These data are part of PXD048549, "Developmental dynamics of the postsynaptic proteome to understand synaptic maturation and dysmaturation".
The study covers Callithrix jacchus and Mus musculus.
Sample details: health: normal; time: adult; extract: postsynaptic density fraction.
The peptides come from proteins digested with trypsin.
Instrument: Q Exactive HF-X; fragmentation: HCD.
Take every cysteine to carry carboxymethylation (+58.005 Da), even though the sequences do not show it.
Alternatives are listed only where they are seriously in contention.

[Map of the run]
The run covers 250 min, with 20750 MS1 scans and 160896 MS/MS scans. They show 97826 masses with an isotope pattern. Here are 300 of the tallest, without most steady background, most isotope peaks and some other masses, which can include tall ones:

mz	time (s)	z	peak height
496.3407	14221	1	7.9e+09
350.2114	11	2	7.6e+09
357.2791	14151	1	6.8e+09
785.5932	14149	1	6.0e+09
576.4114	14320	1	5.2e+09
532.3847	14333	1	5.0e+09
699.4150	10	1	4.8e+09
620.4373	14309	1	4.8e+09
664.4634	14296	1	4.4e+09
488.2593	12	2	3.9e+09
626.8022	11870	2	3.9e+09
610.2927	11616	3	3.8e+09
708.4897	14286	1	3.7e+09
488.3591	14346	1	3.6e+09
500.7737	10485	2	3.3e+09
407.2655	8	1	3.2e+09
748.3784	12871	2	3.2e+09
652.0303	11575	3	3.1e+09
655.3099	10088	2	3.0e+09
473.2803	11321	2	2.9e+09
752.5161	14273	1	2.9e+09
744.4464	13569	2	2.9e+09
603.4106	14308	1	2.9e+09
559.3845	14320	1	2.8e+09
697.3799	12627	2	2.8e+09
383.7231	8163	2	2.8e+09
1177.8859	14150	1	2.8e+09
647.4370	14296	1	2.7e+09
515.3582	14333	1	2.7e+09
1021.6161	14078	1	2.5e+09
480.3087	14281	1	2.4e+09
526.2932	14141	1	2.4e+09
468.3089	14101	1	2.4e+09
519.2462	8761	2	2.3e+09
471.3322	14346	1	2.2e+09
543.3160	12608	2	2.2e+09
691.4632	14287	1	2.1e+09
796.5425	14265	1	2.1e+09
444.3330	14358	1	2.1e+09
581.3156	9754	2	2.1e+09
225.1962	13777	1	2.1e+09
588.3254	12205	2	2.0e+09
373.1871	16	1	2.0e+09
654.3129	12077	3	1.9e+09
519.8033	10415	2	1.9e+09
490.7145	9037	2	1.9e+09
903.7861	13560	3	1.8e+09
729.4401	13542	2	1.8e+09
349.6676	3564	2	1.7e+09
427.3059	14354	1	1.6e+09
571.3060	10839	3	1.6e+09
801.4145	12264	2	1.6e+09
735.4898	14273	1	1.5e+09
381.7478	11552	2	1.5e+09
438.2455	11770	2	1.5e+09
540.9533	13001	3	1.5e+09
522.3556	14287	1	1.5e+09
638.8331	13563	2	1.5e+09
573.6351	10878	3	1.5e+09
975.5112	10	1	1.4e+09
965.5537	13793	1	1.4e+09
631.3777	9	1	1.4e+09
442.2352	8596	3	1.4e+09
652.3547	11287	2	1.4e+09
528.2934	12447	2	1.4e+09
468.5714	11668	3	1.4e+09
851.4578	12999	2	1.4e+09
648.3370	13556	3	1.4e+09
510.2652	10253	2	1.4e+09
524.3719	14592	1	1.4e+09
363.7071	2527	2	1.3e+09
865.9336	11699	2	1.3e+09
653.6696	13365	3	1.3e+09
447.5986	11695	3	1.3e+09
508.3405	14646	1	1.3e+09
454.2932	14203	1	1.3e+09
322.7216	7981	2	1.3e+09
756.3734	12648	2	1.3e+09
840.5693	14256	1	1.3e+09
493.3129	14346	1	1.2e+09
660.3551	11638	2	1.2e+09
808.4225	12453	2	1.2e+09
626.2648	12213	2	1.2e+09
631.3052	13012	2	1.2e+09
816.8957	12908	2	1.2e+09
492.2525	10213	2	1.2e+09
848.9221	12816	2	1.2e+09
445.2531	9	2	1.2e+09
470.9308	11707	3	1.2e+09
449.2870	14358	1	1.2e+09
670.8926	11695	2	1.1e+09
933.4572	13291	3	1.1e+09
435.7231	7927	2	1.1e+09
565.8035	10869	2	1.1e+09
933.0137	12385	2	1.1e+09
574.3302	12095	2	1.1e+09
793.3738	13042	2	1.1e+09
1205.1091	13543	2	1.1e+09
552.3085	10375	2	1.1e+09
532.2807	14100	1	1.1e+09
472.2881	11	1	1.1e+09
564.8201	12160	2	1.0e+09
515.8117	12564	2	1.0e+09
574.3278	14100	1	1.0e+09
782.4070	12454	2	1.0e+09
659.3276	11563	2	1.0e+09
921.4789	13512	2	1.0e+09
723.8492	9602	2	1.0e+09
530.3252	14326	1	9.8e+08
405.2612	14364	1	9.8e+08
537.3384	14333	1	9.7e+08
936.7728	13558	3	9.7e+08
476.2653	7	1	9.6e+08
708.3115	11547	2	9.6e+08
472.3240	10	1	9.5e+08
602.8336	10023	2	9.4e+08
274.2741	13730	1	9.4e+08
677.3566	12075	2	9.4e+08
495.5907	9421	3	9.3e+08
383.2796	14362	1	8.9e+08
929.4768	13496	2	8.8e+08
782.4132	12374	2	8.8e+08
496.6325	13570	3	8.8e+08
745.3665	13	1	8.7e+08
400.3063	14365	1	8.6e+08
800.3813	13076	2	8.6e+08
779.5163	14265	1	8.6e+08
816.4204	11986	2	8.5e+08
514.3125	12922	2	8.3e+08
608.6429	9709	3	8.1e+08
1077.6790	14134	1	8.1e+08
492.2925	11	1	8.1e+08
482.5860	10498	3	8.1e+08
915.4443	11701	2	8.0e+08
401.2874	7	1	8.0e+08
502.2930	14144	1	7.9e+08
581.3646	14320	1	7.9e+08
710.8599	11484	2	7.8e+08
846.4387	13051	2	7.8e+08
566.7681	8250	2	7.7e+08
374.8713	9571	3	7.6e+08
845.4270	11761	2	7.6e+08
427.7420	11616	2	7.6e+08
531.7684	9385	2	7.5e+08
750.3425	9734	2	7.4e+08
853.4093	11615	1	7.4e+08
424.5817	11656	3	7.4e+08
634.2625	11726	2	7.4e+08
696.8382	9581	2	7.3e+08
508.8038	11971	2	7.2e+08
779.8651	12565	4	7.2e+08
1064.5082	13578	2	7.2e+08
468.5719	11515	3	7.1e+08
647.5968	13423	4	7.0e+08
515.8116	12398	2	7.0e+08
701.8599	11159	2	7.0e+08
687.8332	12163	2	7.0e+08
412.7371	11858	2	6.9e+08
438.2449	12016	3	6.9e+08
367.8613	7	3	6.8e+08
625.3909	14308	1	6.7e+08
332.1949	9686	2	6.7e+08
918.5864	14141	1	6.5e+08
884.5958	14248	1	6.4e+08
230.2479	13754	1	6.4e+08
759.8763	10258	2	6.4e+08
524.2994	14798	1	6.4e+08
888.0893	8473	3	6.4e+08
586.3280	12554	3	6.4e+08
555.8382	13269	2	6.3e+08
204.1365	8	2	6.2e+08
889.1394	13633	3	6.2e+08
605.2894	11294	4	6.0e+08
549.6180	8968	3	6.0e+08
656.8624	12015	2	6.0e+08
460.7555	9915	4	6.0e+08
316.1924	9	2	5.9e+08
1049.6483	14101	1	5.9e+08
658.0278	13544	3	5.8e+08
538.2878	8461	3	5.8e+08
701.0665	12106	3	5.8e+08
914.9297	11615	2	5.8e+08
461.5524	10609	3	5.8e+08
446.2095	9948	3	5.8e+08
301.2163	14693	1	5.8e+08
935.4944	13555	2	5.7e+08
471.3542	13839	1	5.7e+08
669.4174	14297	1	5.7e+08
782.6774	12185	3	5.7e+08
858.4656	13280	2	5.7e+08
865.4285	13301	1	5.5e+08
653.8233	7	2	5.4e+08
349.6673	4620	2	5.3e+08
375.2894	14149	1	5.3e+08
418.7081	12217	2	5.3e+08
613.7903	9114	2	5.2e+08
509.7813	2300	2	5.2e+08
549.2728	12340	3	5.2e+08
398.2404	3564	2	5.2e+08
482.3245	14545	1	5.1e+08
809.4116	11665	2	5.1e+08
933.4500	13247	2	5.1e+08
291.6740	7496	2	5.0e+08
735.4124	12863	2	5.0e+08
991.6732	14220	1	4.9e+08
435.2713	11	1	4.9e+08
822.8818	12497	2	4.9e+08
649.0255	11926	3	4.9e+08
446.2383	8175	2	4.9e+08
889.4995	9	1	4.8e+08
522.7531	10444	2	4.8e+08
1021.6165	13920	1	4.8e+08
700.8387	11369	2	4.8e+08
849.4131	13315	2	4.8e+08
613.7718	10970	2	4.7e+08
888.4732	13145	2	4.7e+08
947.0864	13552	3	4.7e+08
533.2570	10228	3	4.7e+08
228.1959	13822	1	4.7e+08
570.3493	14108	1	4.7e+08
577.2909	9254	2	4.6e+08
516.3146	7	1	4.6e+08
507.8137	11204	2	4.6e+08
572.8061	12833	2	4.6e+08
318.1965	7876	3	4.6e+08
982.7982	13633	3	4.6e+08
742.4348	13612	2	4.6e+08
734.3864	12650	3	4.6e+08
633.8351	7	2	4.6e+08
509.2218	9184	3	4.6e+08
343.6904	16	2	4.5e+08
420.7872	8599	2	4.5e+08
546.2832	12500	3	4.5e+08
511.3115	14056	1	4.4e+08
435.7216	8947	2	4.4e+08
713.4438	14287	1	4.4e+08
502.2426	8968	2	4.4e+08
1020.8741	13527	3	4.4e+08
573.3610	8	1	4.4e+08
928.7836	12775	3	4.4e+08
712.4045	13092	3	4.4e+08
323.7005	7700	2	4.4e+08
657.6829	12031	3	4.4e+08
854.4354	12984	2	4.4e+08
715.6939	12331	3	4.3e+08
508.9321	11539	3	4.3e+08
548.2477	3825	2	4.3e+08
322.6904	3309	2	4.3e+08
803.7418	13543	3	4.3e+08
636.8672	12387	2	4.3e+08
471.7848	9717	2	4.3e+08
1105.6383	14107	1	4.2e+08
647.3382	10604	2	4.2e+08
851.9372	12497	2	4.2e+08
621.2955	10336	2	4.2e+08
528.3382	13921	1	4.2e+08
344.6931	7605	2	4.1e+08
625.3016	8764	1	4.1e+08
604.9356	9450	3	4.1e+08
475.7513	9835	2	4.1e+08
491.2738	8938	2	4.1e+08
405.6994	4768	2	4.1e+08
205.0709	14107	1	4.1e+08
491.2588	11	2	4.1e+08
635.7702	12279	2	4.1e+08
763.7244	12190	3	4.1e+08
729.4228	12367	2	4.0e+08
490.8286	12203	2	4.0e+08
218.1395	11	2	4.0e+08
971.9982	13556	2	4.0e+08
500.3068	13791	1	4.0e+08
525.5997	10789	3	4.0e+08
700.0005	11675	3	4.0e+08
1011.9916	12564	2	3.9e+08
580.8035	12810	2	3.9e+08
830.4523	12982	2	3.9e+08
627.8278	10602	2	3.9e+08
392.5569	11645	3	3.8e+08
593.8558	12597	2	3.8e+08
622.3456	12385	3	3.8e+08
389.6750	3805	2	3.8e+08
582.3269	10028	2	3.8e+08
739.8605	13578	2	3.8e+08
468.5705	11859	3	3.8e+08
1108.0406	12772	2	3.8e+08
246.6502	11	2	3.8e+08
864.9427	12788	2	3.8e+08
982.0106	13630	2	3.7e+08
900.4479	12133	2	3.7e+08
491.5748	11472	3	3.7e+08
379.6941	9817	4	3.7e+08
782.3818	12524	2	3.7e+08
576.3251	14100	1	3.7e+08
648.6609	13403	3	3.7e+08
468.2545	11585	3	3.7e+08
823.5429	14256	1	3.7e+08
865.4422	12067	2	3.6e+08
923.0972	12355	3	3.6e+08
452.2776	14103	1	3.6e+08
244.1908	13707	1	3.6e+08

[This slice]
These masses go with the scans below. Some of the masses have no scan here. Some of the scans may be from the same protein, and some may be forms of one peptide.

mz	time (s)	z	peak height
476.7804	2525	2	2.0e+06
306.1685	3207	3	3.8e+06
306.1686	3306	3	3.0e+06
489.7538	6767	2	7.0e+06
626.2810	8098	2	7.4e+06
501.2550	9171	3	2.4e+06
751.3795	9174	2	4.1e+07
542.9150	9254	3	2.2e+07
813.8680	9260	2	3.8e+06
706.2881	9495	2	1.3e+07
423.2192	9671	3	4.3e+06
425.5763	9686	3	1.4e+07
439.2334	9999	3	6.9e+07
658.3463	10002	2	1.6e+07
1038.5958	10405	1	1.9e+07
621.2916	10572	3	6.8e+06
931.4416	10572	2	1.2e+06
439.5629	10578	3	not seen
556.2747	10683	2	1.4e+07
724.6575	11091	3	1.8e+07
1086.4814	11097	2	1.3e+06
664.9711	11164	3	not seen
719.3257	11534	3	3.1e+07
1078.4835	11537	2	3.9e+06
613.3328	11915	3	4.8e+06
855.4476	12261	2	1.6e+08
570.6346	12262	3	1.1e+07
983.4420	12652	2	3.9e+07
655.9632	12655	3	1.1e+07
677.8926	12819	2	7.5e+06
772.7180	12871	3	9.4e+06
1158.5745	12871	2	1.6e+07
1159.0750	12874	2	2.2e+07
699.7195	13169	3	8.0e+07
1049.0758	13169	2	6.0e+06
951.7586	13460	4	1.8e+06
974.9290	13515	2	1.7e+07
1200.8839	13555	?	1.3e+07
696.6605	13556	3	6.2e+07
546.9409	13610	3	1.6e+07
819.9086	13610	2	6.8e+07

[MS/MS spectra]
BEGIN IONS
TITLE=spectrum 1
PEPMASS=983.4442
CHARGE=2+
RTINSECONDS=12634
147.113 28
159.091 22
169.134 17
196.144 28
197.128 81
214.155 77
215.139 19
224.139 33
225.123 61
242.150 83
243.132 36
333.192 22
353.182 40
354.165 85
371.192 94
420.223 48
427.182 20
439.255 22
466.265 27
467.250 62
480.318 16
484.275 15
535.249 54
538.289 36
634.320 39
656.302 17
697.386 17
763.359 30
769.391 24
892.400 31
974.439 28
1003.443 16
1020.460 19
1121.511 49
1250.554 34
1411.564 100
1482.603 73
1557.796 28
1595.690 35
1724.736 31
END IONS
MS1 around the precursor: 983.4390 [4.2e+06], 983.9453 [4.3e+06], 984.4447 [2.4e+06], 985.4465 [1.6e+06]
Candidate: QLELACETQEEVDSWK, probability 0.99
Protein: Dynamin-1 (DNM1, A0A2R8P1W5)
Ion assignments: y1 at 147.11 | Imm-W at 159.09 | a2 at 214.16 | internal-LE-CO at 215.14 | b2-H2O at 224.14 | b2-NH3 at 225.12 | b2 at 242.15 | internal-LE at 243.13 | y2 at 333.19 | b3-H2O at 353.18 | b3-NH3 at 354.17 | b3 at 371.19 | y3 at 420.22 | b4-H2O at 466.27 | b4-NH3 at 467.25 | b4 at 484.28 | y4 at 535.25 | b5-NH3 at 538.29 | y5 at 634.32 | y6 at 763.36 | y7 at 892.40 | precursor-H2O^2 at 974.44 | y8-NH3 at 1003.44 | y8 at 1020.46 | y9 at 1121.51 | y10 at 1250.55 | y11 at 1411.56 | y12 at 1482.60 | y13 at 1595.69 | y14 at 1724.74

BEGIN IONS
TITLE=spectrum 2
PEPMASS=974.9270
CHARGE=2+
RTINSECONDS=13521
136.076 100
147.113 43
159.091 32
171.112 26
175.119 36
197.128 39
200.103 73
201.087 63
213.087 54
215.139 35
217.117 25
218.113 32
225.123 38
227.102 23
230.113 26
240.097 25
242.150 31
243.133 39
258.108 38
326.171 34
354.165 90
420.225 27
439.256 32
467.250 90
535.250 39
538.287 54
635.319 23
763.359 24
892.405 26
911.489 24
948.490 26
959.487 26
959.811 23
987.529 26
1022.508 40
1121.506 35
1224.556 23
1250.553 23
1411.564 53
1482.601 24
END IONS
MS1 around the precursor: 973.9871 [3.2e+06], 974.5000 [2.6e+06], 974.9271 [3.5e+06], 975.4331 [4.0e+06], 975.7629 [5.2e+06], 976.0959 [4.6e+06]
Against scan 1, the neutral mass is about 17.03 Da lighter. Recurring here: that scan's y3, y4, y6, y7, y9, y10, y11 and y12. Shifted by that mass: that scan's b3 to 354.17, b4 to 467.25.
Candidate: (pyro)-QLELACETQEEVDSWK, probability 0.99
Protein: Dynamin-1 (DNM1, A0A2R8P1W5)
Ion assignments: y1 at 147.11 | Imm-W at 159.09 | a2 at 197.13 | internal-LE-CO at 215.14 | b2 at 225.12 | internal-TQ at 230.11 | internal-QE-H2O at 240.10 | internal-LE at 243.13 | internal-QE at 258.11 | a3 at 326.17 | b3 at 354.17 | y3 at 420.23 | a4 at 439.26 | b4 at 467.25 | y4 at 535.25 | b5 at 538.29 | y6 at 763.36 | y7 at 892.41 | y9 at 1121.51 | y10 at 1250.55 | y11 at 1411.56 | y12 at 1482.60

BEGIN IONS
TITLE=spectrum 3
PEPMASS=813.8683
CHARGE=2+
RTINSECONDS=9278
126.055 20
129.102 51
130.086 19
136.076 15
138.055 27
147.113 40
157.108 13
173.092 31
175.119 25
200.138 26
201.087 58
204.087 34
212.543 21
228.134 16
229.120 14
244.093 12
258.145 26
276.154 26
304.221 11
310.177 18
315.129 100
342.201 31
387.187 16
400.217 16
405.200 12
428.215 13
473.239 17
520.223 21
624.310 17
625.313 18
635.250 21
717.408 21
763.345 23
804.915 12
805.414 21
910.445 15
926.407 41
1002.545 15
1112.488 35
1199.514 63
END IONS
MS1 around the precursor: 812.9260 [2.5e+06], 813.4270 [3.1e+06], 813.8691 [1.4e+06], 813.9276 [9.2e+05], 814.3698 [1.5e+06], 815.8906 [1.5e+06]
Candidate: AENLSWYKDDEEK, probability 0.99
Protein: Dynamin-1 (DNM1, A0A2R8P1W5)
Ion assignments: y1-H2O at 129.10 | y1-NH3 at 130.09 | Imm-Y at 136.08 | y1 at 147.11 | a2 at 173.09 | internal-NL-CO at 200.14 | b2 at 201.09 | internal-NL at 228.13 | internal-EN at 244.09 | y2-H2O at 258.15 | y2 at 276.15 | b3 at 315.13 | y3-H2O at 387.19 | a4 at 400.22 | y3 at 405.20 | b4 at 428.22 | y4 at 520.22 | y5 at 635.25 | y6 at 763.35 | y7 at 926.41 | y8 at 1112.49 | y9 at 1199.51

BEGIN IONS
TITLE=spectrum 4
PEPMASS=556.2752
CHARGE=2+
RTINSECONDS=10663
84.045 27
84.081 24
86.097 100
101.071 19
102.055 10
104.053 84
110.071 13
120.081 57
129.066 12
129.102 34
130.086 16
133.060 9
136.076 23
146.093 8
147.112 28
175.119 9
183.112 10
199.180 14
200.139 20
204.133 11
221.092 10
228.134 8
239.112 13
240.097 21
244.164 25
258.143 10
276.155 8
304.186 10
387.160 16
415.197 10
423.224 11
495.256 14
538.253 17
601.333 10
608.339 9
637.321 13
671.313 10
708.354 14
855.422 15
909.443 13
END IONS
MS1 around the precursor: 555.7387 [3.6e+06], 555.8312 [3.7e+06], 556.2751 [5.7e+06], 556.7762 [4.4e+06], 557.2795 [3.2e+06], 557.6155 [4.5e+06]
Candidate: QQFAVDFEK, probability 0.99
Protein: Dynamin-1 (DNM1, A0A2R8P1W5) (or a close relative)
Ion assignments: Imm-E-H2O at 84.05 | Imm-K-NH3 at 84.08 | a1 at 101.07 | Imm-E at 102.06 | Imm-F at 120.08 | y1-H2O at 129.10 | y1-NH3 at 130.09 | y1 at 147.11 | b2-H2O at 239.11 | b2-NH3 at 240.10 | y2-H2O at 258.14 | y2 at 276.16 | y3 at 423.22 | y4 at 538.25 | y5 at 637.32 | b6-H2O at 671.31 | y6 at 708.35 | y7 at 855.42

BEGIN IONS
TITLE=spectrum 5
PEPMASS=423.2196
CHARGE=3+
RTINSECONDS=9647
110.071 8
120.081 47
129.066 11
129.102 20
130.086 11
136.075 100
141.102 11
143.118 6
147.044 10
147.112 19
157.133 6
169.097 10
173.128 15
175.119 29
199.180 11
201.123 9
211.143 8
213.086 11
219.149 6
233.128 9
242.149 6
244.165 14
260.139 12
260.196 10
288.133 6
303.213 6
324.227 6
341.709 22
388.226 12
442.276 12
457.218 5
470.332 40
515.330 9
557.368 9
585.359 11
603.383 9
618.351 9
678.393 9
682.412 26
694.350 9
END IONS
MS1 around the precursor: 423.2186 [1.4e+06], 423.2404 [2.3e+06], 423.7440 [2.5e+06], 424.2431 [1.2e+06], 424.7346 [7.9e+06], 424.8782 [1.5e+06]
Candidate: QQFAVDFEKR, probability 0.55
Protein: Dynamin-1 (DNM1, A0A2R8P1W5) (or a close relative), if the peptide is right
Ion assignments: Imm-F at 120.08 | y1 at 175.12 | y2 at 303.21 | b4-H2O at 457.22 | y5 at 694.35

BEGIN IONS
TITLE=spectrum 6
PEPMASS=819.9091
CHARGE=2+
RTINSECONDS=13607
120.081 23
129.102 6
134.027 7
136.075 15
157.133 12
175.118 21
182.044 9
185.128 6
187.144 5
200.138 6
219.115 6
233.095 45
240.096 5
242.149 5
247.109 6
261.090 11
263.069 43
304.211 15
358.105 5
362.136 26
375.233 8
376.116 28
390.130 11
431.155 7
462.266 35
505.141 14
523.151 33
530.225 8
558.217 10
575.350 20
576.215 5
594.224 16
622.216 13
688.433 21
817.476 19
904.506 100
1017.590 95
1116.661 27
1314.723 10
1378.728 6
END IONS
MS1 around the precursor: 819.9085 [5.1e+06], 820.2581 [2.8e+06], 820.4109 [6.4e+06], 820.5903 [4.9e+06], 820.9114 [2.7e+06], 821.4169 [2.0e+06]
Candidate: CVDM(ox)VISELISTVR, probability 0.99
Protein: Dynamin-1 (DNM1, A0A2R8P1W5)
Ion assignments: a1 at 134.03 | y1 at 175.12 | internal-M(ox)V-CO at 219.12 | a2 at 233.10 | internal-M(ox)V at 247.11 | b2 at 261.09 | internal-DM(ox) at 263.07 | b3-H2O at 358.11 | internal-VDM(ox) at 362.14 | y3 at 375.23 | b3 at 376.12 | y4 at 462.27 | b4-H2O at 505.14 | b4 at 523.15 | b5-CH4SO at 558.22 | y5 at 575.35 | a5 at 594.22 | b5 at 622.22 | y6 at 688.43 | y7 at 817.48 | y8 at 904.51 | y9 at 1017.59 | y10 at 1116.66 | y12-CH4SO at 1314.72 | y12 at 1378.73

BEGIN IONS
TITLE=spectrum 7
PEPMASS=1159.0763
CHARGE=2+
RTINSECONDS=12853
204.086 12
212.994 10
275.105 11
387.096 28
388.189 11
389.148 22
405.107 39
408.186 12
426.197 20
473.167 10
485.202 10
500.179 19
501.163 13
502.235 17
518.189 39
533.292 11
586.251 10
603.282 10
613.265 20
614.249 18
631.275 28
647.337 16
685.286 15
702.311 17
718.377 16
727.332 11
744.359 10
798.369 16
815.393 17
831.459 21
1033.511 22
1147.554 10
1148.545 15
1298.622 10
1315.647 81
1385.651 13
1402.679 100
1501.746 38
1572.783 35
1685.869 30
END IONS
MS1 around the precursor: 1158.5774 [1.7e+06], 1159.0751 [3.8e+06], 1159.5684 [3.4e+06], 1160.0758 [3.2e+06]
Candidate: ENCLILAVSPANSDLANSDALK picked at isotope +1, probability 0.99
Protein: Dynamin-1 (DNM1, A0A2R8P1W5)
Ion assignments: internal-CL at 275.11 | b3-H2O at 387.10 | internal-CLI at 388.19 | internal-NCL at 389.15 | b3 at 405.11 | internal-PANSD at 485.20 | b4-H2O at 500.18 | b4-NH3 at 501.16 | internal-NCLI at 502.24 | b4 at 518.19 | y5 at 533.29 | a5 at 603.28 | b5-H2O at 613.27 | b5-NH3 at 614.25 | b5 at 631.28 | y6 at 647.34 | y7 at 718.38 | b6-NH3 at 727.33 | b6 at 744.36 | b7-NH3 at 798.37 | b7 at 815.39 | y8 at 831.46 | y10 at 1033.51 | y11 at 1147.55 | y13-NH3 at 1298.62 | y13 at 1315.65 | y14-NH3 at 1385.65 | y14 at 1402.68 | y15 at 1501.75 | y16 at 1572.78 | y17 at 1685.87

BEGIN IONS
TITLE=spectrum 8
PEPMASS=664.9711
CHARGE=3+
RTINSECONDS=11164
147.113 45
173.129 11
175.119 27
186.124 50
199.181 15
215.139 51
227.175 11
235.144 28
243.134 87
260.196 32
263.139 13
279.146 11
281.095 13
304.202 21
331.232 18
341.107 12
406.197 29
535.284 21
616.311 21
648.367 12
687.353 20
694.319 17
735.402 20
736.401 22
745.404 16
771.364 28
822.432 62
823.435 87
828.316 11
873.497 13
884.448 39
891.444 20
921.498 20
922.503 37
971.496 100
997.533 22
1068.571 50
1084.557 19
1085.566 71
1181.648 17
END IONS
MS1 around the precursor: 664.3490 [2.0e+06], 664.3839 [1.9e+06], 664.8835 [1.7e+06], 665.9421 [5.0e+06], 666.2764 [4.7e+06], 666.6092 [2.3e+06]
Candidate: MNTNHEDFIGFANAQQR, probability 0.80
Protein: Dynamin-1 (DNM1, A0A2R8P1W5), if the peptide is right
Ion assignments: y1 at 175.12 | y5 at 616.31 | y6 at 687.35 | y8 at 891.44

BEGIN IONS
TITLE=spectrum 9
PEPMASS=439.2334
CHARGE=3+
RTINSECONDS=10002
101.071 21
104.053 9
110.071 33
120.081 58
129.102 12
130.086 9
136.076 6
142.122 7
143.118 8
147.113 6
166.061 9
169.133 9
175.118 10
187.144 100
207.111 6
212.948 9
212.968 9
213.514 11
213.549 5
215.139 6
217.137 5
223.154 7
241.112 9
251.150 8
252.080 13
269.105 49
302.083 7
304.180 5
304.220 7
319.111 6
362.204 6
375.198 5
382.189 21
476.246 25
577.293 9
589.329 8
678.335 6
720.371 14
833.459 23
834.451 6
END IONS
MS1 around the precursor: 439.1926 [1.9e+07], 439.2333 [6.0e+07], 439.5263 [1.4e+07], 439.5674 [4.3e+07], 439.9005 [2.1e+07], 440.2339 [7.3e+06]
Candidate: TIMHLMINNTK, probability 0.99
Protein: Dynamin-1 (DNM1, A0A2R8P1W5) (or a close relative)
Ion assignments: Imm-M at 104.05 | Imm-H at 110.07 | y1-H2O at 129.10 | y1-NH3 at 130.09 | y1 at 147.11 | a2 at 187.14 | b2 at 215.14 | internal-HL-CO at 223.15 | internal-MH-CO at 241.11 | internal-HL at 251.15 | internal-MH at 269.11 | y3 at 362.20 | internal-IMH at 382.19 | y4 at 476.25 | y5 at 589.33 | y6 at 720.37 | y7 at 833.46

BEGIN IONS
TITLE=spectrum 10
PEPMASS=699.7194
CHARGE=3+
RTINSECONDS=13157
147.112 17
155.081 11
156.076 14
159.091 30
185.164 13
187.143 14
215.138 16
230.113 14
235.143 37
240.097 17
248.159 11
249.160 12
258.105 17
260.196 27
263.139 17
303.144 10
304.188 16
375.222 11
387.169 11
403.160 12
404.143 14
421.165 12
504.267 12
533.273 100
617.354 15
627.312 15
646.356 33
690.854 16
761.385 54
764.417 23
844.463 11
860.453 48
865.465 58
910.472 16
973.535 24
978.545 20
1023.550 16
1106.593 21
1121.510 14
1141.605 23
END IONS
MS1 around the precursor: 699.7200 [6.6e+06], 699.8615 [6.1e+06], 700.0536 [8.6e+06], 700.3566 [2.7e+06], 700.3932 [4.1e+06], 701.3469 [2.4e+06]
Candidate: VYSPHVLNLTLVDLPGMTK, probability 0.99
Protein: Dynamin-1 (DNM1, A0A2R8P1W5)
Ion assignments: y1 at 147.11 | internal-PG at 155.08 | internal-LT-CO at 187.14 | internal-LT at 215.14 | a2 at 235.14 | y2 at 248.16 | b2 at 263.14 | internal-PGMT at 387.17 | y5 at 533.27 | y6 at 646.36 | y7 at 761.39 | y8 at 860.45 | b8 at 910.47 | y9 at 973.54 | b9 at 1023.55 | b10-H2O at 1106.59

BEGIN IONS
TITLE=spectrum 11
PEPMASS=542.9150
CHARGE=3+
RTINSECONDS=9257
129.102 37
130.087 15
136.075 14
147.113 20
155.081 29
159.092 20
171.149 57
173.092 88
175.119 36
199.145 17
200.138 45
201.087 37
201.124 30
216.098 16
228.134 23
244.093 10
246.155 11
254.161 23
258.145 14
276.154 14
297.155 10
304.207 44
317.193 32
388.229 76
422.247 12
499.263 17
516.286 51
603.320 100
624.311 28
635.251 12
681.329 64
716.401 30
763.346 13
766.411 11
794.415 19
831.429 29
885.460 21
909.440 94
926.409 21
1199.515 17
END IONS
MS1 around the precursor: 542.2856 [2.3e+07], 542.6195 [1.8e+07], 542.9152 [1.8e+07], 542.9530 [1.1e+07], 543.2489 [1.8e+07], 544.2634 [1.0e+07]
Same neutral mass as scan 3, in a different charge state and at about the same time. Recurring here: scan 3's b2, y1, y2, y5, y6, y7 and y9.
Candidate: AENLSWYKDDEEK, probability 0.99
Protein: Dynamin-1 (DNM1, A0A2R8P1W5)
Ion assignments: y1-H2O at 129.10 | y1-NH3 at 130.09 | Imm-Y at 136.08 | y1 at 147.11 | Imm-W at 159.09 | a2 at 173.09 | b2 at 201.09 | y2-H2O at 258.15 | y2 at 276.15 | y5 at 635.25 | y6 at 763.35 | y7 at 926.41 | y9 at 1199.52

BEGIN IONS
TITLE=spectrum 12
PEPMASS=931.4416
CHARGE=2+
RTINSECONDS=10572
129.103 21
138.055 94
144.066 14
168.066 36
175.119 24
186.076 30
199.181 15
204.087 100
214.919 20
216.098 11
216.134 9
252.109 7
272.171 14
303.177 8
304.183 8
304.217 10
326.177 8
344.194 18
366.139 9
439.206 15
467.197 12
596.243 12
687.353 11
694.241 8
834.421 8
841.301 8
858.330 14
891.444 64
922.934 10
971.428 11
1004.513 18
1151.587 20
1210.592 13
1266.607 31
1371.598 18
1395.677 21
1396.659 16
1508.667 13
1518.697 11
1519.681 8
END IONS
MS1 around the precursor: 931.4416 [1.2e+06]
Candidate: NTNHEDFIGFANAQQR, probability 0.90
Protein: Dynamin-1 (DNM1, A0A2R8P1W5) (or a close relative)
Ion assignments: y1 at 175.12 | b2 at 216.10 | y2 at 303.18 | a4 at 439.21 | b4 at 467.20 | b5 at 596.24 | y6 at 687.35 | b6-NH3 at 694.24 | y7 at 834.42 | b7-NH3 at 841.30 | b7 at 858.33 | y8 at 891.44 | precursor-NH3^2 at 922.93 | b8 at 971.43 | y9 at 1004.51 | y10 at 1151.59 | y11 at 1266.61 | y12 at 1395.68

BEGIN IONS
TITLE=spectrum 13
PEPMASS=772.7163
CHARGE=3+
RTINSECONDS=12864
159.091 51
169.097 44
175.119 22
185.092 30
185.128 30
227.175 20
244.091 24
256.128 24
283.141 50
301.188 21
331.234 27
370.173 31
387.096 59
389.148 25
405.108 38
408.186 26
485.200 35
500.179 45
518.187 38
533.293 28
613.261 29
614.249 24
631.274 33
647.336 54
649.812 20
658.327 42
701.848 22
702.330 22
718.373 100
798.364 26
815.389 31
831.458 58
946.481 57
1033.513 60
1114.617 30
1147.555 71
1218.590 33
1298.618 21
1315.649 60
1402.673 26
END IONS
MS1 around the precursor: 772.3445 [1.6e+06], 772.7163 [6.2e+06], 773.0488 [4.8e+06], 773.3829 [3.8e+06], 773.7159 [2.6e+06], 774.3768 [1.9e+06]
Candidate: ENCLILAVSPANSDLANSDALK, probability 0.99
Protein: Dynamin-1 (DNM1, A0A2R8P1W5)
Ion assignments: internal-PA at 169.10 | internal-SP at 185.09 | internal-LA at 185.13 | internal-LI at 227.18 | b2 at 244.09 | internal-SPA at 256.13 | internal-PAN at 283.14 | y3 at 331.23 | internal-SPAN at 370.17 | b3-H2O at 387.10 | internal-NCL at 389.15 | b3 at 405.11 | internal-PANSD at 485.20 | b4-H2O at 500.18 | b4 at 518.19 | y5 at 533.29 | b5-H2O at 613.26 | b5-NH3 at 614.25 | b5 at 631.27 | y6 at 647.34 | y13-NH3^2 at 649.81 | y13^2 at 658.33 | y14^2 at 701.85 | y7 at 718.37 | b7-NH3 at 798.36 | b7 at 815.39 | y8 at 831.46 | y9 at 946.48 | y10 at 1033.51 | y11 at 1147.56 | y12 at 1218.59 | y13-NH3 at 1298.62 | y13 at 1315.65 | y14 at 1402.67

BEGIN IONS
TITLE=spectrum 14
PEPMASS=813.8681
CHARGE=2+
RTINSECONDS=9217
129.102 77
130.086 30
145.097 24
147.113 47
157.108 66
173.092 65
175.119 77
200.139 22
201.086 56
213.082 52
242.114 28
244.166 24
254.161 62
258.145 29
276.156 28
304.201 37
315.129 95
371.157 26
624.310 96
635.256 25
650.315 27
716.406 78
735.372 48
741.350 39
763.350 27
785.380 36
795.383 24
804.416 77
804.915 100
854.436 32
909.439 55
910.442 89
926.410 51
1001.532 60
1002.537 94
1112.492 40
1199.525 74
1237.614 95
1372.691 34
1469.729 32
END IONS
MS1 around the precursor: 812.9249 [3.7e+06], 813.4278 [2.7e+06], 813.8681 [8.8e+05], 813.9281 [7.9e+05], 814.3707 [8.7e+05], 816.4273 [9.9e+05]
Same precursor as scan 3. The peaks in common include scan 3's b3, y1, y2, y5, y6, y7, y8 and y9.
Candidate: AENLSWYKDDEEK, probability 0.99
Protein: Dynamin-1 (DNM1, A0A2R8P1W5)
Ion assignments: y1-H2O at 129.10 | y1-NH3 at 130.09 | y1 at 147.11 | a2 at 173.09 | b2 at 201.09 | y2-H2O at 258.15 | y2 at 276.16 | b3 at 315.13 | y5 at 635.26 | y6 at 763.35 | y7 at 926.41 | y8 at 1112.49 | y9 at 1199.53

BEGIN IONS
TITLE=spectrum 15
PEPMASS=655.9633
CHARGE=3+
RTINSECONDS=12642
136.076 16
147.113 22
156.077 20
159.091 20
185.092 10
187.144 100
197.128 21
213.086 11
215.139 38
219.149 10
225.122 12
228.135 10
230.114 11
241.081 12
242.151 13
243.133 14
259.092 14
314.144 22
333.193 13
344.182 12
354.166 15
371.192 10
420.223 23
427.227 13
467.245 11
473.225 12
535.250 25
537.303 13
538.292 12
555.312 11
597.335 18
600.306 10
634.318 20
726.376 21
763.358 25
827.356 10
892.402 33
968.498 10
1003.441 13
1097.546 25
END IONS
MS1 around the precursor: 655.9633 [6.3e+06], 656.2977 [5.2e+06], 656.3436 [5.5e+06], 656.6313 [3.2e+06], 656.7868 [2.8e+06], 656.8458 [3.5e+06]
Same neutral mass as scan 1, in a different charge state and at about the same time. Recurring here: that scan's b3, y1, y2, y3, y4, y5, y6 and y7.
Candidate: QLELACETQEEVDSWK, probability 0.99
Protein: Dynamin-1 (DNM1, A0A2R8P1W5)
Ion assignments: y1 at 147.11 | Imm-W at 159.09 | internal-LE-CO at 215.14 | b2-NH3 at 225.12 | internal-TQ at 230.11 | internal-EE-H2O at 241.08 | b2 at 242.15 | internal-LE at 243.13 | internal-EE at 259.09 | y2 at 333.19 | b3-NH3 at 354.17 | b3 at 371.19 | y3 at 420.22 | b4-NH3 at 467.25 | y4 at 535.25 | b5-H2O at 537.30 | b5 at 555.31 | y5 at 634.32 | y6 at 763.36 | b7-H2O at 827.36 | y7 at 892.40 | y8-NH3 at 1003.44

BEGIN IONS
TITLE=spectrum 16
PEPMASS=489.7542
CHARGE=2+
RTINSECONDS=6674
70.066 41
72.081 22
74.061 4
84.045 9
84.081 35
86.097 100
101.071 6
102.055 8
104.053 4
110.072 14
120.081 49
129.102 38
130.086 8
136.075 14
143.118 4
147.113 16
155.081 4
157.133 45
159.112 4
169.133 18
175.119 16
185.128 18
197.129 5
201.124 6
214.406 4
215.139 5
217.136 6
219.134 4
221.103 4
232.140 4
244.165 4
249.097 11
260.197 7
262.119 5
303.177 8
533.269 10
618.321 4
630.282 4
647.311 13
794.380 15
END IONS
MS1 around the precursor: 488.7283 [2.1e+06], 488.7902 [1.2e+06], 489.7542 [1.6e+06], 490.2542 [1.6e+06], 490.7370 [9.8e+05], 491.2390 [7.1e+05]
Candidate: AIFNTEQR, probability 0.50; alternatively ALFNTEQR, probability 0.50
The I/L forms fit the peaks equally well.
Protein: Dynamin-1 (DNM1, A0A2R8P1W5) (or a close relative)
Ion assignments for the first candidate: Imm-T at 74.06 | Imm-E-H2O at 84.05 | Imm-L/I at 86.10 | Imm-Q at 101.07 | Imm-E at 102.06 | Imm-F at 120.08 | a2 at 157.13 | y1 at 175.12 | b2 at 185.13 | internal-FN at 262.12 | y2 at 303.18 | y4 at 533.27 | y5-NH3 at 630.28 | y5 at 647.31 | y6 at 794.38

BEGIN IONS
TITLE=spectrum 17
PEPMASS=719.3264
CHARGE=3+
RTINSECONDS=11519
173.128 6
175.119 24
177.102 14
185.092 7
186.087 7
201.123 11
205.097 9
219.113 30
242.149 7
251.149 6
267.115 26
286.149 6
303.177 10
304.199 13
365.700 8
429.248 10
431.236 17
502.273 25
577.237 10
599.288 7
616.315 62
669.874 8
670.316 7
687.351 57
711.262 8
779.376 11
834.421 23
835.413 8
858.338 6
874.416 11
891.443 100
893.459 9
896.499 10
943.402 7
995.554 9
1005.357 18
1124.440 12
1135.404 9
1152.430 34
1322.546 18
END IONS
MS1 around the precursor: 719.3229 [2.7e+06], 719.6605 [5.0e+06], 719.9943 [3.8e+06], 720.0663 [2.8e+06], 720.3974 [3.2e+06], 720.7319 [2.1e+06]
Relative to scan 12, the neutral mass is about 294.09 Da heavier. Shared peaks include that scan's y1, y2, y6, y7 and y8. Moved by the same mass: scan 12's b7 to 1152.43 (b9 here).
Candidate: YMNTNHEDFIGFANAQQR, probability 0.99
Protein: Dynamin-1 (DNM1, A0A2R8P1W5)
Ion assignments: y1 at 175.12 | internal-GF-CO at 177.10 | internal-AN at 186.09 | internal-GF at 205.10 | internal-FA at 219.11 | a2 at 267.12 | y2-NH3 at 286.15 | y2 at 303.18 | y3 at 431.24 | y4 at 502.27 | y5-NH3 at 599.29 | y5 at 616.32 | y6 at 687.35 | y7 at 834.42 | y15^2 at 874.42 | y8 at 891.44 | a9 at 1124.44 | b9-NH3 at 1135.40 | b9 at 1152.43 | b11 at 1322.55

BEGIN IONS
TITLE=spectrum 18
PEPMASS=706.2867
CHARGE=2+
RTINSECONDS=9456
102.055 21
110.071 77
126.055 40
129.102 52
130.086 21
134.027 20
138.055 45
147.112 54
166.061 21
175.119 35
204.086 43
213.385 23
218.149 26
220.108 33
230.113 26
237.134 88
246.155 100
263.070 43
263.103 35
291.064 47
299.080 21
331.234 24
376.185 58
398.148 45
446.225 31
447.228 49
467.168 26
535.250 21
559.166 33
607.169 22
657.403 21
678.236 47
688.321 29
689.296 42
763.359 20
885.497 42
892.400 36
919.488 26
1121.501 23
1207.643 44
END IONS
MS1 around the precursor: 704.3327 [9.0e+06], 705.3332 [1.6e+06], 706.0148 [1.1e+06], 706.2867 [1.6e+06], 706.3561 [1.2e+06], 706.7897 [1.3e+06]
Against scan 15, the neutral mass is about 554.31 Da lighter. The peaks in common include that scan's y1, y4, y6 and y7.
Candidate: CETQEEVDSWK, probability 0.99
Protein: Dynamin-1 (DNM1, A0A2R8P1W5)
Ion assignments: Imm-E at 102.06 | y1-H2O at 129.10 | y1-NH3 at 130.09 | a1 at 134.03 | y1 at 147.11 | a2 at 263.07 | b2 at 291.06 | y4 at 535.25 | y6 at 763.36 | y7 at 892.40 | y9 at 1121.50

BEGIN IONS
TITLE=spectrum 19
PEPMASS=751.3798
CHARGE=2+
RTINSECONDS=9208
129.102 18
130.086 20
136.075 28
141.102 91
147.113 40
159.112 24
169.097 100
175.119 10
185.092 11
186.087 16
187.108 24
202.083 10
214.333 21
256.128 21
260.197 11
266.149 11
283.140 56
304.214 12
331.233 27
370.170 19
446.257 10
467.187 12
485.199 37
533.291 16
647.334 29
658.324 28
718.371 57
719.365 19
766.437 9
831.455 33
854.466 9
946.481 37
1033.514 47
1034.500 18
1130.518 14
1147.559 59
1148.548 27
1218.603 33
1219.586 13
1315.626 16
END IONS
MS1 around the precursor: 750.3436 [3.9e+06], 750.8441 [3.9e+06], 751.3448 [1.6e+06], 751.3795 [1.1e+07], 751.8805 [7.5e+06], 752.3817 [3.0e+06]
Compared with scan 13, the neutral mass is about 814.38 Da lighter. Shared peaks include that scan's y6, y7, y8, y9, y10, y11, y12 and y13^2.
Candidate: VSPANSDLANSDALK, probability 0.99
Protein: Dynamin-1 (DNM1, A0A2R8P1W5)
Ion assignments: y1-H2O at 129.10 | y1-NH3 at 130.09 | y1 at 147.11 | a2 at 159.11 | b2-H2O at 169.10 | internal-SP at 185.09 | internal-AN at 186.09 | b2 at 187.11 | internal-NS at 202.08 | internal-SPA at 256.13 | y2 at 260.20 | b3-H2O at 266.15 | internal-PAN at 283.14 | y3 at 331.23 | internal-SPAN at 370.17 | y4 at 446.26 | internal-PANSD at 485.20 | y5 at 533.29 | y6 at 647.33 | y13^2 at 658.32 | y7 at 718.37 | y8 at 831.46 | y9 at 946.48 | y10 at 1033.51 | y11-NH3 at 1130.52 | y11 at 1147.56 | y12 at 1218.60

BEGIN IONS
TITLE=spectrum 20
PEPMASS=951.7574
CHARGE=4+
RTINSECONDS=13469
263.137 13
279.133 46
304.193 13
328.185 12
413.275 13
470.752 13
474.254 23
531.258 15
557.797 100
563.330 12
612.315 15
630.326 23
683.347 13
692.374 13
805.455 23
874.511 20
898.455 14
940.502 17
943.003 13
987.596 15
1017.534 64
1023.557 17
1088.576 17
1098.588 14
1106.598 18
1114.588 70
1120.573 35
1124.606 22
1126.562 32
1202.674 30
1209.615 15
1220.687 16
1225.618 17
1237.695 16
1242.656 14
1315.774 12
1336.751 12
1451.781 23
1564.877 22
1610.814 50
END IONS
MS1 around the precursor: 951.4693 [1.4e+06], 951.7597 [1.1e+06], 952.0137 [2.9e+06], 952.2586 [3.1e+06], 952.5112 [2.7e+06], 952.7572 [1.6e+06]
Candidate: VYSPHVLNLTLVDLPGM(ox)TKVPVGDQPPDIEFQIR, probability 0.90
Protein: Dynamin-1 (DNM1, A0A2R8P1W5)
Ion assignments: b2 at 263.14 | internal-LVD at 328.19 | internal-PGM(ox)TK at 531.26 | y9^2 at 557.80 | y4 at 563.33 | internal-PGM(ox)TKV at 630.33 | b6 at 683.35 | y5 at 692.37 | y6 at 805.46 | y8 at 1017.53 | b9 at 1023.56 | b20-H2O^2 at 1088.58 | b10-H2O at 1106.60 | y9 at 1114.59 | y20^2 at 1120.57 | b10 at 1124.61 | y10-NH3 at 1225.62 | b11 at 1237.70 | y10 at 1242.66 | b12 at 1336.75 | b13 at 1451.78 | b14 at 1564.88 | y14 at 1610.81

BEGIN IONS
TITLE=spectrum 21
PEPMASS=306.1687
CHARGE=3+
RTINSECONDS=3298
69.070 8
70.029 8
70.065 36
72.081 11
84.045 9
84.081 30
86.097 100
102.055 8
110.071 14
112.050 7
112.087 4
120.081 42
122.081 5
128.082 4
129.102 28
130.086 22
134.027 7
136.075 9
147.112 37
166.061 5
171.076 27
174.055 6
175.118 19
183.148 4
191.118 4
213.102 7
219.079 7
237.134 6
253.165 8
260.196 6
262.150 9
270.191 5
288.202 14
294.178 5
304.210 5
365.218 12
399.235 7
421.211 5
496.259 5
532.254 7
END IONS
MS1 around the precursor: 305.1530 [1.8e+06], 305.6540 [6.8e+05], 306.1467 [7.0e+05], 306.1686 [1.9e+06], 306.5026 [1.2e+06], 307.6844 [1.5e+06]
Candidate: IREPCLK, probability 0.99
Protein: Dynamin-1 (DNM1, A0A2R8P1W5)
Ion assignments: Imm-P at 70.07 | Imm-E-H2O at 84.05 | Imm-K-NH3 at 84.08 | Imm-L/I at 86.10 | Imm-E at 102.06 | Imm-R-NH3 at 112.09 | y1-H2O at 129.10 | y1-NH3 at 130.09 | y1 at 147.11 | b3-H2O^2 at 191.12 | b2-NH3 at 253.17 | y2 at 260.20 | b2 at 270.19 | b3 at 399.24 | y3 at 421.21

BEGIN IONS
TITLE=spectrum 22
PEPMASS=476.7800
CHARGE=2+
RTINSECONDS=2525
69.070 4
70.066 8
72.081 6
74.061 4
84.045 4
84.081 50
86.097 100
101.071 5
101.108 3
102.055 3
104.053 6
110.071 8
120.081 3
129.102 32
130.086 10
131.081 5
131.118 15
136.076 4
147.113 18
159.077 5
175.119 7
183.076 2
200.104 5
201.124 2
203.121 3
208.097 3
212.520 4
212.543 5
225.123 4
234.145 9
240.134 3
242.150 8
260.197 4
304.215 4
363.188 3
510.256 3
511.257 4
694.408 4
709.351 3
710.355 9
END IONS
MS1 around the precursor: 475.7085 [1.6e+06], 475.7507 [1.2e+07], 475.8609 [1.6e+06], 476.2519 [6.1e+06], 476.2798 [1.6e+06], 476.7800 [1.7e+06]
Candidate: KEISYAIK picked at isotope +1, probability 0.55
Protein: Dynamin-1 (DNM1, A0A2R8P1W5), if the peptide is right
Ion assignments: Imm-E-H2O at 84.05 | Imm-K-NH3 at 84.08 | Imm-L/I at 86.10 | a1 at 101.11 | Imm-E at 102.06 | y1-H2O at 129.10 | y1-NH3 at 130.09 | Imm-Y at 136.08 | y1 at 147.11 | b2-H2O at 240.13 | y2 at 260.20 | y6 at 694.41

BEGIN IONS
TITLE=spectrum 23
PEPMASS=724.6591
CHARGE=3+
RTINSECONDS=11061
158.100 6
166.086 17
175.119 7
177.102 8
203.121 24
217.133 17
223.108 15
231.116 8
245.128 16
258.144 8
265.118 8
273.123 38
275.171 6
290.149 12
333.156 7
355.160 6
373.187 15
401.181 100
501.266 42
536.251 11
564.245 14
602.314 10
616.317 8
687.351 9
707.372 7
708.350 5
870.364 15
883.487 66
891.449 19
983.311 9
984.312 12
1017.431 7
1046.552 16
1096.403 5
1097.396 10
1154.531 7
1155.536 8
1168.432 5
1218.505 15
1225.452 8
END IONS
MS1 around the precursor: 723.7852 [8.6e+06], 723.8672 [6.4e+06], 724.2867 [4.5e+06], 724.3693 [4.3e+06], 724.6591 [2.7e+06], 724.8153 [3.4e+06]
Compared with scan 17, this peptide measures about 16.00 Da heavier. Shared peaks include that scan's y1, y5, y6 and y8. Shifted by that mass: scan 17's b9 to 1168.43.
Candidate: YM(ox)NTNHEDFIGFANAQQR, probability 0.80
Protein: Dynamin-1 (DNM1, A0A2R8P1W5), if the peptide is right
Ion assignments: y1 at 175.12 | y5 at 616.32 | y6 at 687.35 | y8 at 891.45 | b9 at 1168.43

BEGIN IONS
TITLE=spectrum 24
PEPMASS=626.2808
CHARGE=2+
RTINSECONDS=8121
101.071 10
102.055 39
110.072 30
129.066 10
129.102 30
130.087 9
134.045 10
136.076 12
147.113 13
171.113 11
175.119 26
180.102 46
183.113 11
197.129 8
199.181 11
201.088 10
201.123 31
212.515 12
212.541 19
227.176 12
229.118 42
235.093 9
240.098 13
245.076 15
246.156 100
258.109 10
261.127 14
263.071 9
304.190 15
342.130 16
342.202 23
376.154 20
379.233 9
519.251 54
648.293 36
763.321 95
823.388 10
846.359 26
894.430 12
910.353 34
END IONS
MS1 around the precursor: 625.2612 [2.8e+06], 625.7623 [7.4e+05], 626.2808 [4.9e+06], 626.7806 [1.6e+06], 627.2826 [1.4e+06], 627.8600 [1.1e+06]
Candidate: LDLM(ox)DEGTDAR, probability 0.99
Protein: Dynamin-1 (DNM1, A0A2R8P1W5) (or a close relative)
Ion assignments: Imm-E at 102.06 | y1 at 175.12 | a2 at 201.12 | b2 at 229.12 | internal-DE at 245.08 | y2 at 246.16 | internal-LM(ox) at 261.13 | internal-M(ox)D at 263.07 | b3 at 342.20 | internal-DLM(ox) at 376.15 | y5 at 519.25 | y6 at 648.29 | y7 at 763.32 | y8-CH4SO at 846.36 | y8 at 910.35

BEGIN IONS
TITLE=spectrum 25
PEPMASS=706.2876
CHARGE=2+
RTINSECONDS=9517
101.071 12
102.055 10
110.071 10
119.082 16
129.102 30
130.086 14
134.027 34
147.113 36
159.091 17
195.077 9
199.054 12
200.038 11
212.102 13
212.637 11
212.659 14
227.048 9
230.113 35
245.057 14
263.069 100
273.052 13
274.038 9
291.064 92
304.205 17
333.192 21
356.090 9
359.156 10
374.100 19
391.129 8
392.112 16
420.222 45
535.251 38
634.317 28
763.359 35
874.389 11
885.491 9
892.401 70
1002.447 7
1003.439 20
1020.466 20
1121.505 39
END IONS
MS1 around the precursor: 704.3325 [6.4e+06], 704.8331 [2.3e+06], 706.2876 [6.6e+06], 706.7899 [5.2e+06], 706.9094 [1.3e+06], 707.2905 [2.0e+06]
The same precursor as scan 18. The peaks in common include that scan's b2, y1, y4, y6, y7 and y9.
Candidate: CETQEEVDSWK, probability 0.99
Protein: Dynamin-1 (DNM1, A0A2R8P1W5)
Ion assignments: Imm-Q at 101.07 | Imm-E at 102.06 | y1-H2O at 129.10 | y1-NH3 at 130.09 | a1 at 134.03 | y1 at 147.11 | Imm-W at 159.09 | internal-TQ-H2O at 212.10 | internal-TQ at 230.11 | a2 at 263.07 | b2-H2O at 273.05 | b2 at 291.06 | y2 at 333.19 | internal-ETQ at 359.16 | b3-H2O at 374.10 | b3 at 392.11 | y3 at 420.22 | y4 at 535.25 | y5 at 634.32 | y6 at 763.36 | y7-H2O at 874.39 | y7 at 892.40 | y8-H2O at 1002.45 | y8-NH3 at 1003.44 | y8 at 1020.47 | y9 at 1121.51

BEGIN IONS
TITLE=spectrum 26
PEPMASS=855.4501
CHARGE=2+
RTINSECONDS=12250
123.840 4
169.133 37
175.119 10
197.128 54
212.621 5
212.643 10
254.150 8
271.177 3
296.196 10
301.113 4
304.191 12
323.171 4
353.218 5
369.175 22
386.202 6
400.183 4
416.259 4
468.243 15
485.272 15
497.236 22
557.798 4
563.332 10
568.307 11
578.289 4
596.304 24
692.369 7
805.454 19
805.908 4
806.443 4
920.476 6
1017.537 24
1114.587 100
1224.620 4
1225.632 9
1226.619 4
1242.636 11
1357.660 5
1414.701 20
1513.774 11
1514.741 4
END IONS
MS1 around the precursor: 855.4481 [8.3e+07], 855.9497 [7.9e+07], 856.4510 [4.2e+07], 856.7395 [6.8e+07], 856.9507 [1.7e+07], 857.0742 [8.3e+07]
Compared with scan 20, this peptide measures about 2094.11 Da lighter. Recurring here: scan 20's y4, y5, y6, y8, y9, y9^2 and y10.
Candidate: VPVGDQPPDIEFQIR, probability 0.99
Protein: Dynamin-1 (DNM1, A0A2R8P1W5)
Ion assignments: a2 at 169.13 | y1 at 175.12 | b2 at 197.13 | internal-PVG at 254.15 | y2-NH3 at 271.18 | b3 at 296.20 | internal-GDQ at 301.11 | internal-QPP at 323.17 | b4 at 353.22 | internal-PVGD at 369.18 | internal-VGDQ at 400.18 | y3 at 416.26 | b5 at 468.24 | internal-PVGDQ at 497.24 | y9^2 at 557.80 | y4 at 563.33 | a6 at 568.31 | b6-H2O at 578.29 | b6 at 596.30 | y5 at 692.37 | y6 at 805.45 | y14^2 at 805.91 | y7 at 920.48 | y8 at 1017.54 | y9 at 1114.59 | y10-H2O at 1224.62 | y10-NH3 at 1225.63 | y10 at 1242.64 | y11 at 1357.66 | y12 at 1414.70 | y13 at 1513.77

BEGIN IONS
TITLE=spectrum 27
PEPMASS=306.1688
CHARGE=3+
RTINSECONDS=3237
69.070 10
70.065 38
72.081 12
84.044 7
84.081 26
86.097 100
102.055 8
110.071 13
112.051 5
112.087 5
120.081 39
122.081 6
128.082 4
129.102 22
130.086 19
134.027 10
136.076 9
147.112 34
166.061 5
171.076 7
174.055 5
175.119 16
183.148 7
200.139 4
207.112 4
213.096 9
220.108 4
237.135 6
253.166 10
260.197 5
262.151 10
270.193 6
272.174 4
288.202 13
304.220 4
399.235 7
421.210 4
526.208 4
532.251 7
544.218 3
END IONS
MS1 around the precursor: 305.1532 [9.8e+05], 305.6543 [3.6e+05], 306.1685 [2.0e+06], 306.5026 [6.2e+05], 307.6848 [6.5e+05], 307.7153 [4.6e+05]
The same precursor as scan 21. The peaks in common include scan 21's b2, b3, y1, y2 and y3.
Candidate: IREPCLK, probability 0.99
Protein: Dynamin-1 (DNM1, A0A2R8P1W5)
Ion assignments: Imm-P at 70.07 | Imm-E-H2O at 84.04 | Imm-K-NH3 at 84.08 | Imm-L/I at 86.10 | Imm-E at 102.06 | Imm-R-NH3 at 112.09 | y1-H2O at 129.10 | y1-NH3 at 130.09 | y1 at 147.11 | b2-NH3 at 253.17 | y2 at 260.20 | b2 at 270.19 | b3 at 399.24 | y3 at 421.21 | internal-REPC at 544.22

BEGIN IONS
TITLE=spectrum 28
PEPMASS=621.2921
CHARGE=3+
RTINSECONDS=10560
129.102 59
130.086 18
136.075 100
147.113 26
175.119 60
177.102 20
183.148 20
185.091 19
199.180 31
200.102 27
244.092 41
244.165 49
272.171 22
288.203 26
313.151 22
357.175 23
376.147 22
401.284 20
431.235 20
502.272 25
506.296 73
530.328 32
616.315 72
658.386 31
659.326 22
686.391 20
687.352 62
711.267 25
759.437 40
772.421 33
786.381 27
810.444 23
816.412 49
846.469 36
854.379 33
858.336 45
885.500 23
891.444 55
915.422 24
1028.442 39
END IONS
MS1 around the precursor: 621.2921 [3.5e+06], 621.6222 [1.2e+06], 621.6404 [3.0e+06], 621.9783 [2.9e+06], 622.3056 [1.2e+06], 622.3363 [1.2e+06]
The same neutral mass as scan 12, at another charge and at about the same time. The peaks in common include scan 12's b7, y1, y6 and y8.
Candidate: NTNHEDFIGFANAQQR, probability 0.99
Protein: Dynamin-1 (DNM1, A0A2R8P1W5) (or a close relative)
Ion assignments: y1 at 175.12 | y3 at 431.24 | y4 at 502.27 | y5 at 616.32 | y6 at 687.35 | b6 at 711.27 | b7 at 858.34 | y8 at 891.44 | b9 at 1028.44

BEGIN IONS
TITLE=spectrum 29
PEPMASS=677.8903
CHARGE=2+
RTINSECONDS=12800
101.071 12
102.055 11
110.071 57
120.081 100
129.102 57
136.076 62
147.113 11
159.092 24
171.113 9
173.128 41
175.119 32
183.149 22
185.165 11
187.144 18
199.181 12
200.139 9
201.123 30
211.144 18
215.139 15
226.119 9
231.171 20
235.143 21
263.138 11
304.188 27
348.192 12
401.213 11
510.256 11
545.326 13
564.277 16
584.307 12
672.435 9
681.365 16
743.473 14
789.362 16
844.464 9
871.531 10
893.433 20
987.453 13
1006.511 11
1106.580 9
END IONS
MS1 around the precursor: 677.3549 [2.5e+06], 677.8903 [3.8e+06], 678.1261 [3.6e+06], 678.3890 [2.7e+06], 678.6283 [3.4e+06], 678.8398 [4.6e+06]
Candidate: VYSPHVLNLTLV, probability 0.25
Protein: Dynamin-1 (DNM1, A0A2R8P1W5), if the peptide is right
Ion assignments: Imm-H at 110.07 | Imm-Y at 136.08 | y2 at 231.17 | a2 at 235.14 | b2 at 263.14 | y6 at 672.44 | b10-H2O at 1106.58

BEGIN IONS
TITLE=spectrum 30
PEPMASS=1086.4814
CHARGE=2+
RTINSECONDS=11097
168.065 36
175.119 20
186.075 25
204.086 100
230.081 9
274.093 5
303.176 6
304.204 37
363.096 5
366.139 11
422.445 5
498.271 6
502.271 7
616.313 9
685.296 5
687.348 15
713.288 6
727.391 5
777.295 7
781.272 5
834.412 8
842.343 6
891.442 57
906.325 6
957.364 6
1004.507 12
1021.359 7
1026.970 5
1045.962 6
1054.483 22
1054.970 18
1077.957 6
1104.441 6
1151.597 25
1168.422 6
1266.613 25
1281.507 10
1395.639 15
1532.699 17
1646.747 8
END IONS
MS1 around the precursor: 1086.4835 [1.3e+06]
Compared with scan 17, this peptide measures about 15.99 Da heavier. Recurring here: scan 17's y1, y2, y4, y5, y6, y7 and y8. Moved by the same mass: scan 17's b9 to 1168.42.
Candidate: YM(ox)NTNHEDFIGFANAQQR, probability 0.99
Protein: Dynamin-1 (DNM1, A0A2R8P1W5)
Ion assignments: y1 at 175.12 | y2 at 303.18 | y4 at 502.27 | y5 at 616.31 | y6 at 687.35 | b6 at 777.30 | y7 at 834.41 | y8 at 891.44 | b7 at 906.33 | b8-CH4SO at 957.36 | y9 at 1004.51 | b8 at 1021.36 | precursor-NH3^2 at 1077.96 | y10 at 1151.60 | b9 at 1168.42 | y11 at 1266.61 | b10 at 1281.51 | y12 at 1395.64 | y13 at 1532.70 | y14 at 1646.75

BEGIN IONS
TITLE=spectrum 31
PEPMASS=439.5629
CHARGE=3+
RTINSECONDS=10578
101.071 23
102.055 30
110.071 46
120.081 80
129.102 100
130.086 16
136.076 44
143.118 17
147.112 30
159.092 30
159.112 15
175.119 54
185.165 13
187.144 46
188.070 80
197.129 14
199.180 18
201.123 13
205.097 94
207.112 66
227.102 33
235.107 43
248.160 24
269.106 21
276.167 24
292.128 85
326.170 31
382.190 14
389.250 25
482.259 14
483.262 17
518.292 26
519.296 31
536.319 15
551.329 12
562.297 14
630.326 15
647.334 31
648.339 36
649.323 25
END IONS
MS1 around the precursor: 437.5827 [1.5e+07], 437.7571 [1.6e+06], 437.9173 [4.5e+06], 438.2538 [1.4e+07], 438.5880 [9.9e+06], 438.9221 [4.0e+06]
Candidate: TIMHLMINN(deam)TK, probability 0.20; alternatively TIMHLMIN(deam)NTK, probability 0.20
Localization is not certain.
Protein: Dynamin-1 (DNM1, A0A2R8P1W5) (or a close relative), if the peptide is right
Ion assignments for the first candidate: Imm-H at 110.07 | y1-H2O at 129.10 | y1-NH3 at 130.09 | y1 at 147.11 | a2 at 187.14 | b2-H2O at 197.13 | y2 at 248.16

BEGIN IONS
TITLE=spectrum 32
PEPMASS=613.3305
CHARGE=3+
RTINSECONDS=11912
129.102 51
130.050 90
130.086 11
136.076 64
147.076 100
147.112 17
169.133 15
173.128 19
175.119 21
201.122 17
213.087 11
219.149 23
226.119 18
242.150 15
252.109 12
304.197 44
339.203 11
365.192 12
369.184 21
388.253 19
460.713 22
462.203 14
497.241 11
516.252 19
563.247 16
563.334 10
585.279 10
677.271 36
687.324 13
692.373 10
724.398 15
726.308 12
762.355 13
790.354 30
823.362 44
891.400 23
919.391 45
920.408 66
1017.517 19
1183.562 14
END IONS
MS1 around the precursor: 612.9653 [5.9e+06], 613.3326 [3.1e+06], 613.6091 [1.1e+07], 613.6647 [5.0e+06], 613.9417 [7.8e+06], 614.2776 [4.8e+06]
Relative to scan 26, this peptide measures about 128.08 Da heavier. The peaks in common include scan 26's y1, y4 and y5. Moved by the same mass: scan 26's b6 to 724.40 (b7 here).
Candidate: KVPVGDQPPDIEFQIR, probability 0.90
Protein: Dynamin-1 (DNM1, A0A2R8P1W5)
Ion assignments: y1 at 175.12 | y4 at 563.33 | y5 at 692.37 | b7 at 724.40

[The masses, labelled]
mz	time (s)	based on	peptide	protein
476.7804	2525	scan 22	KEISYAIK picked at isotope +1 (uncertain)	DNM1, if the peptide is right
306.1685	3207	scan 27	IREPCLK	DNM1
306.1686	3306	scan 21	IREPCLK	DNM1
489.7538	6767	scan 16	AIFNTEQR (I or L uncertain)	DNM1 (or a close relative)
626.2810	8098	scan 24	LDLM(ox)DEGTDAR	DNM1 (or a close relative)
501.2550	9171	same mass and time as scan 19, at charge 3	VSPANSDLANSDALK	DNM1
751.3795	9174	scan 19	VSPANSDLANSDALK	DNM1
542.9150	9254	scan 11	AENLSWYKDDEEK	DNM1
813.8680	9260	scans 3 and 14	AENLSWYKDDEEK	DNM1
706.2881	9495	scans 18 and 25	CETQEEVDSWK	DNM1
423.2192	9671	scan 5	QQFAVDFEKR (uncertain)	DNM1 (or a close relative), if the peptide is right
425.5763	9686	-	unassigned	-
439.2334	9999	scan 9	TIMHLMINNTK	DNM1 (or a close relative)
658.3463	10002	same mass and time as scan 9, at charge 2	TIMHLMINNTK	DNM1 (or a close relative)
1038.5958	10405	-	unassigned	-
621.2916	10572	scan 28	NTNHEDFIGFANAQQR	DNM1 (or a close relative)
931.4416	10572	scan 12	NTNHEDFIGFANAQQR	DNM1 (or a close relative)
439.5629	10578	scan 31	TIMHLMINN(deam)TK (only a guess)	DNM1 (or a close relative), if the peptide is right
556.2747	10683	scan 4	QQFAVDFEK	DNM1 (or a close relative)
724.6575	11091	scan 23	YM(ox)NTNHEDFIGFANAQQR (uncertain)	DNM1, if the peptide is right
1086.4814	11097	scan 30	YM(ox)NTNHEDFIGFANAQQR	DNM1
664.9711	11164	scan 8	MNTNHEDFIGFANAQQR (uncertain)	DNM1, if the peptide is right
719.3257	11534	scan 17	YMNTNHEDFIGFANAQQR	DNM1
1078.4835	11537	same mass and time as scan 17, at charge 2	YMNTNHEDFIGFANAQQR	DNM1
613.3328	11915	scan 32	KVPVGDQPPDIEFQIR	DNM1
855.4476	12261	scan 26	VPVGDQPPDIEFQIR	DNM1
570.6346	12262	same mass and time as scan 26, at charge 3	VPVGDQPPDIEFQIR	DNM1
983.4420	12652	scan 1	QLELACETQEEVDSWK	DNM1
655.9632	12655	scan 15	QLELACETQEEVDSWK	DNM1
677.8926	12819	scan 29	VYSPHVLNLTLV (only a guess)	DNM1, if the peptide is right
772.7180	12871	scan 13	ENCLILAVSPANSDLANSDALK	DNM1
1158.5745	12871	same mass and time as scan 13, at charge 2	ENCLILAVSPANSDLANSDALK	DNM1
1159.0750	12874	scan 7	ENCLILAVSPANSDLANSDALK picked at isotope +1	DNM1
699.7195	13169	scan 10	VYSPHVLNLTLVDLPGMTK	DNM1
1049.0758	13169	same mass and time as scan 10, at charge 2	VYSPHVLNLTLVDLPGMTK	DNM1
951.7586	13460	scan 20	VYSPHVLNLTLVDLPGM(ox)TKVPVGDQPPDIEFQIR	DNM1
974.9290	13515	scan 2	(pyro)-QLELACETQEEVDSWK	DNM1
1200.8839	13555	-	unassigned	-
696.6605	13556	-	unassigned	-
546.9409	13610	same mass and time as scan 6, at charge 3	CVDM(ox)VISELISTVR	DNM1
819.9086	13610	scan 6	CVDM(ox)VISELISTVR	DNM1

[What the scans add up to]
- Scans 1, 2, 3, 4, 6, 7, 9, 10, 11, 12, 13, 14, 15, 16, 17, 18, 19, 20, 21, 24, 25, 26, 27, 28, 30 and 32: 17 peptides of Dynamin-1 (DNM1, A0A2R8P1W5). These scans cover residues 124-157, 167-188, 207-217, 334-342, 420-440, 485-502, 547-559, 587-594, 602-617 and 684-694 of its 868 residues. 5 of the peptides could also come from a close relative. Scans 5, 8, 22, 23, 29 and 31 may belong here too.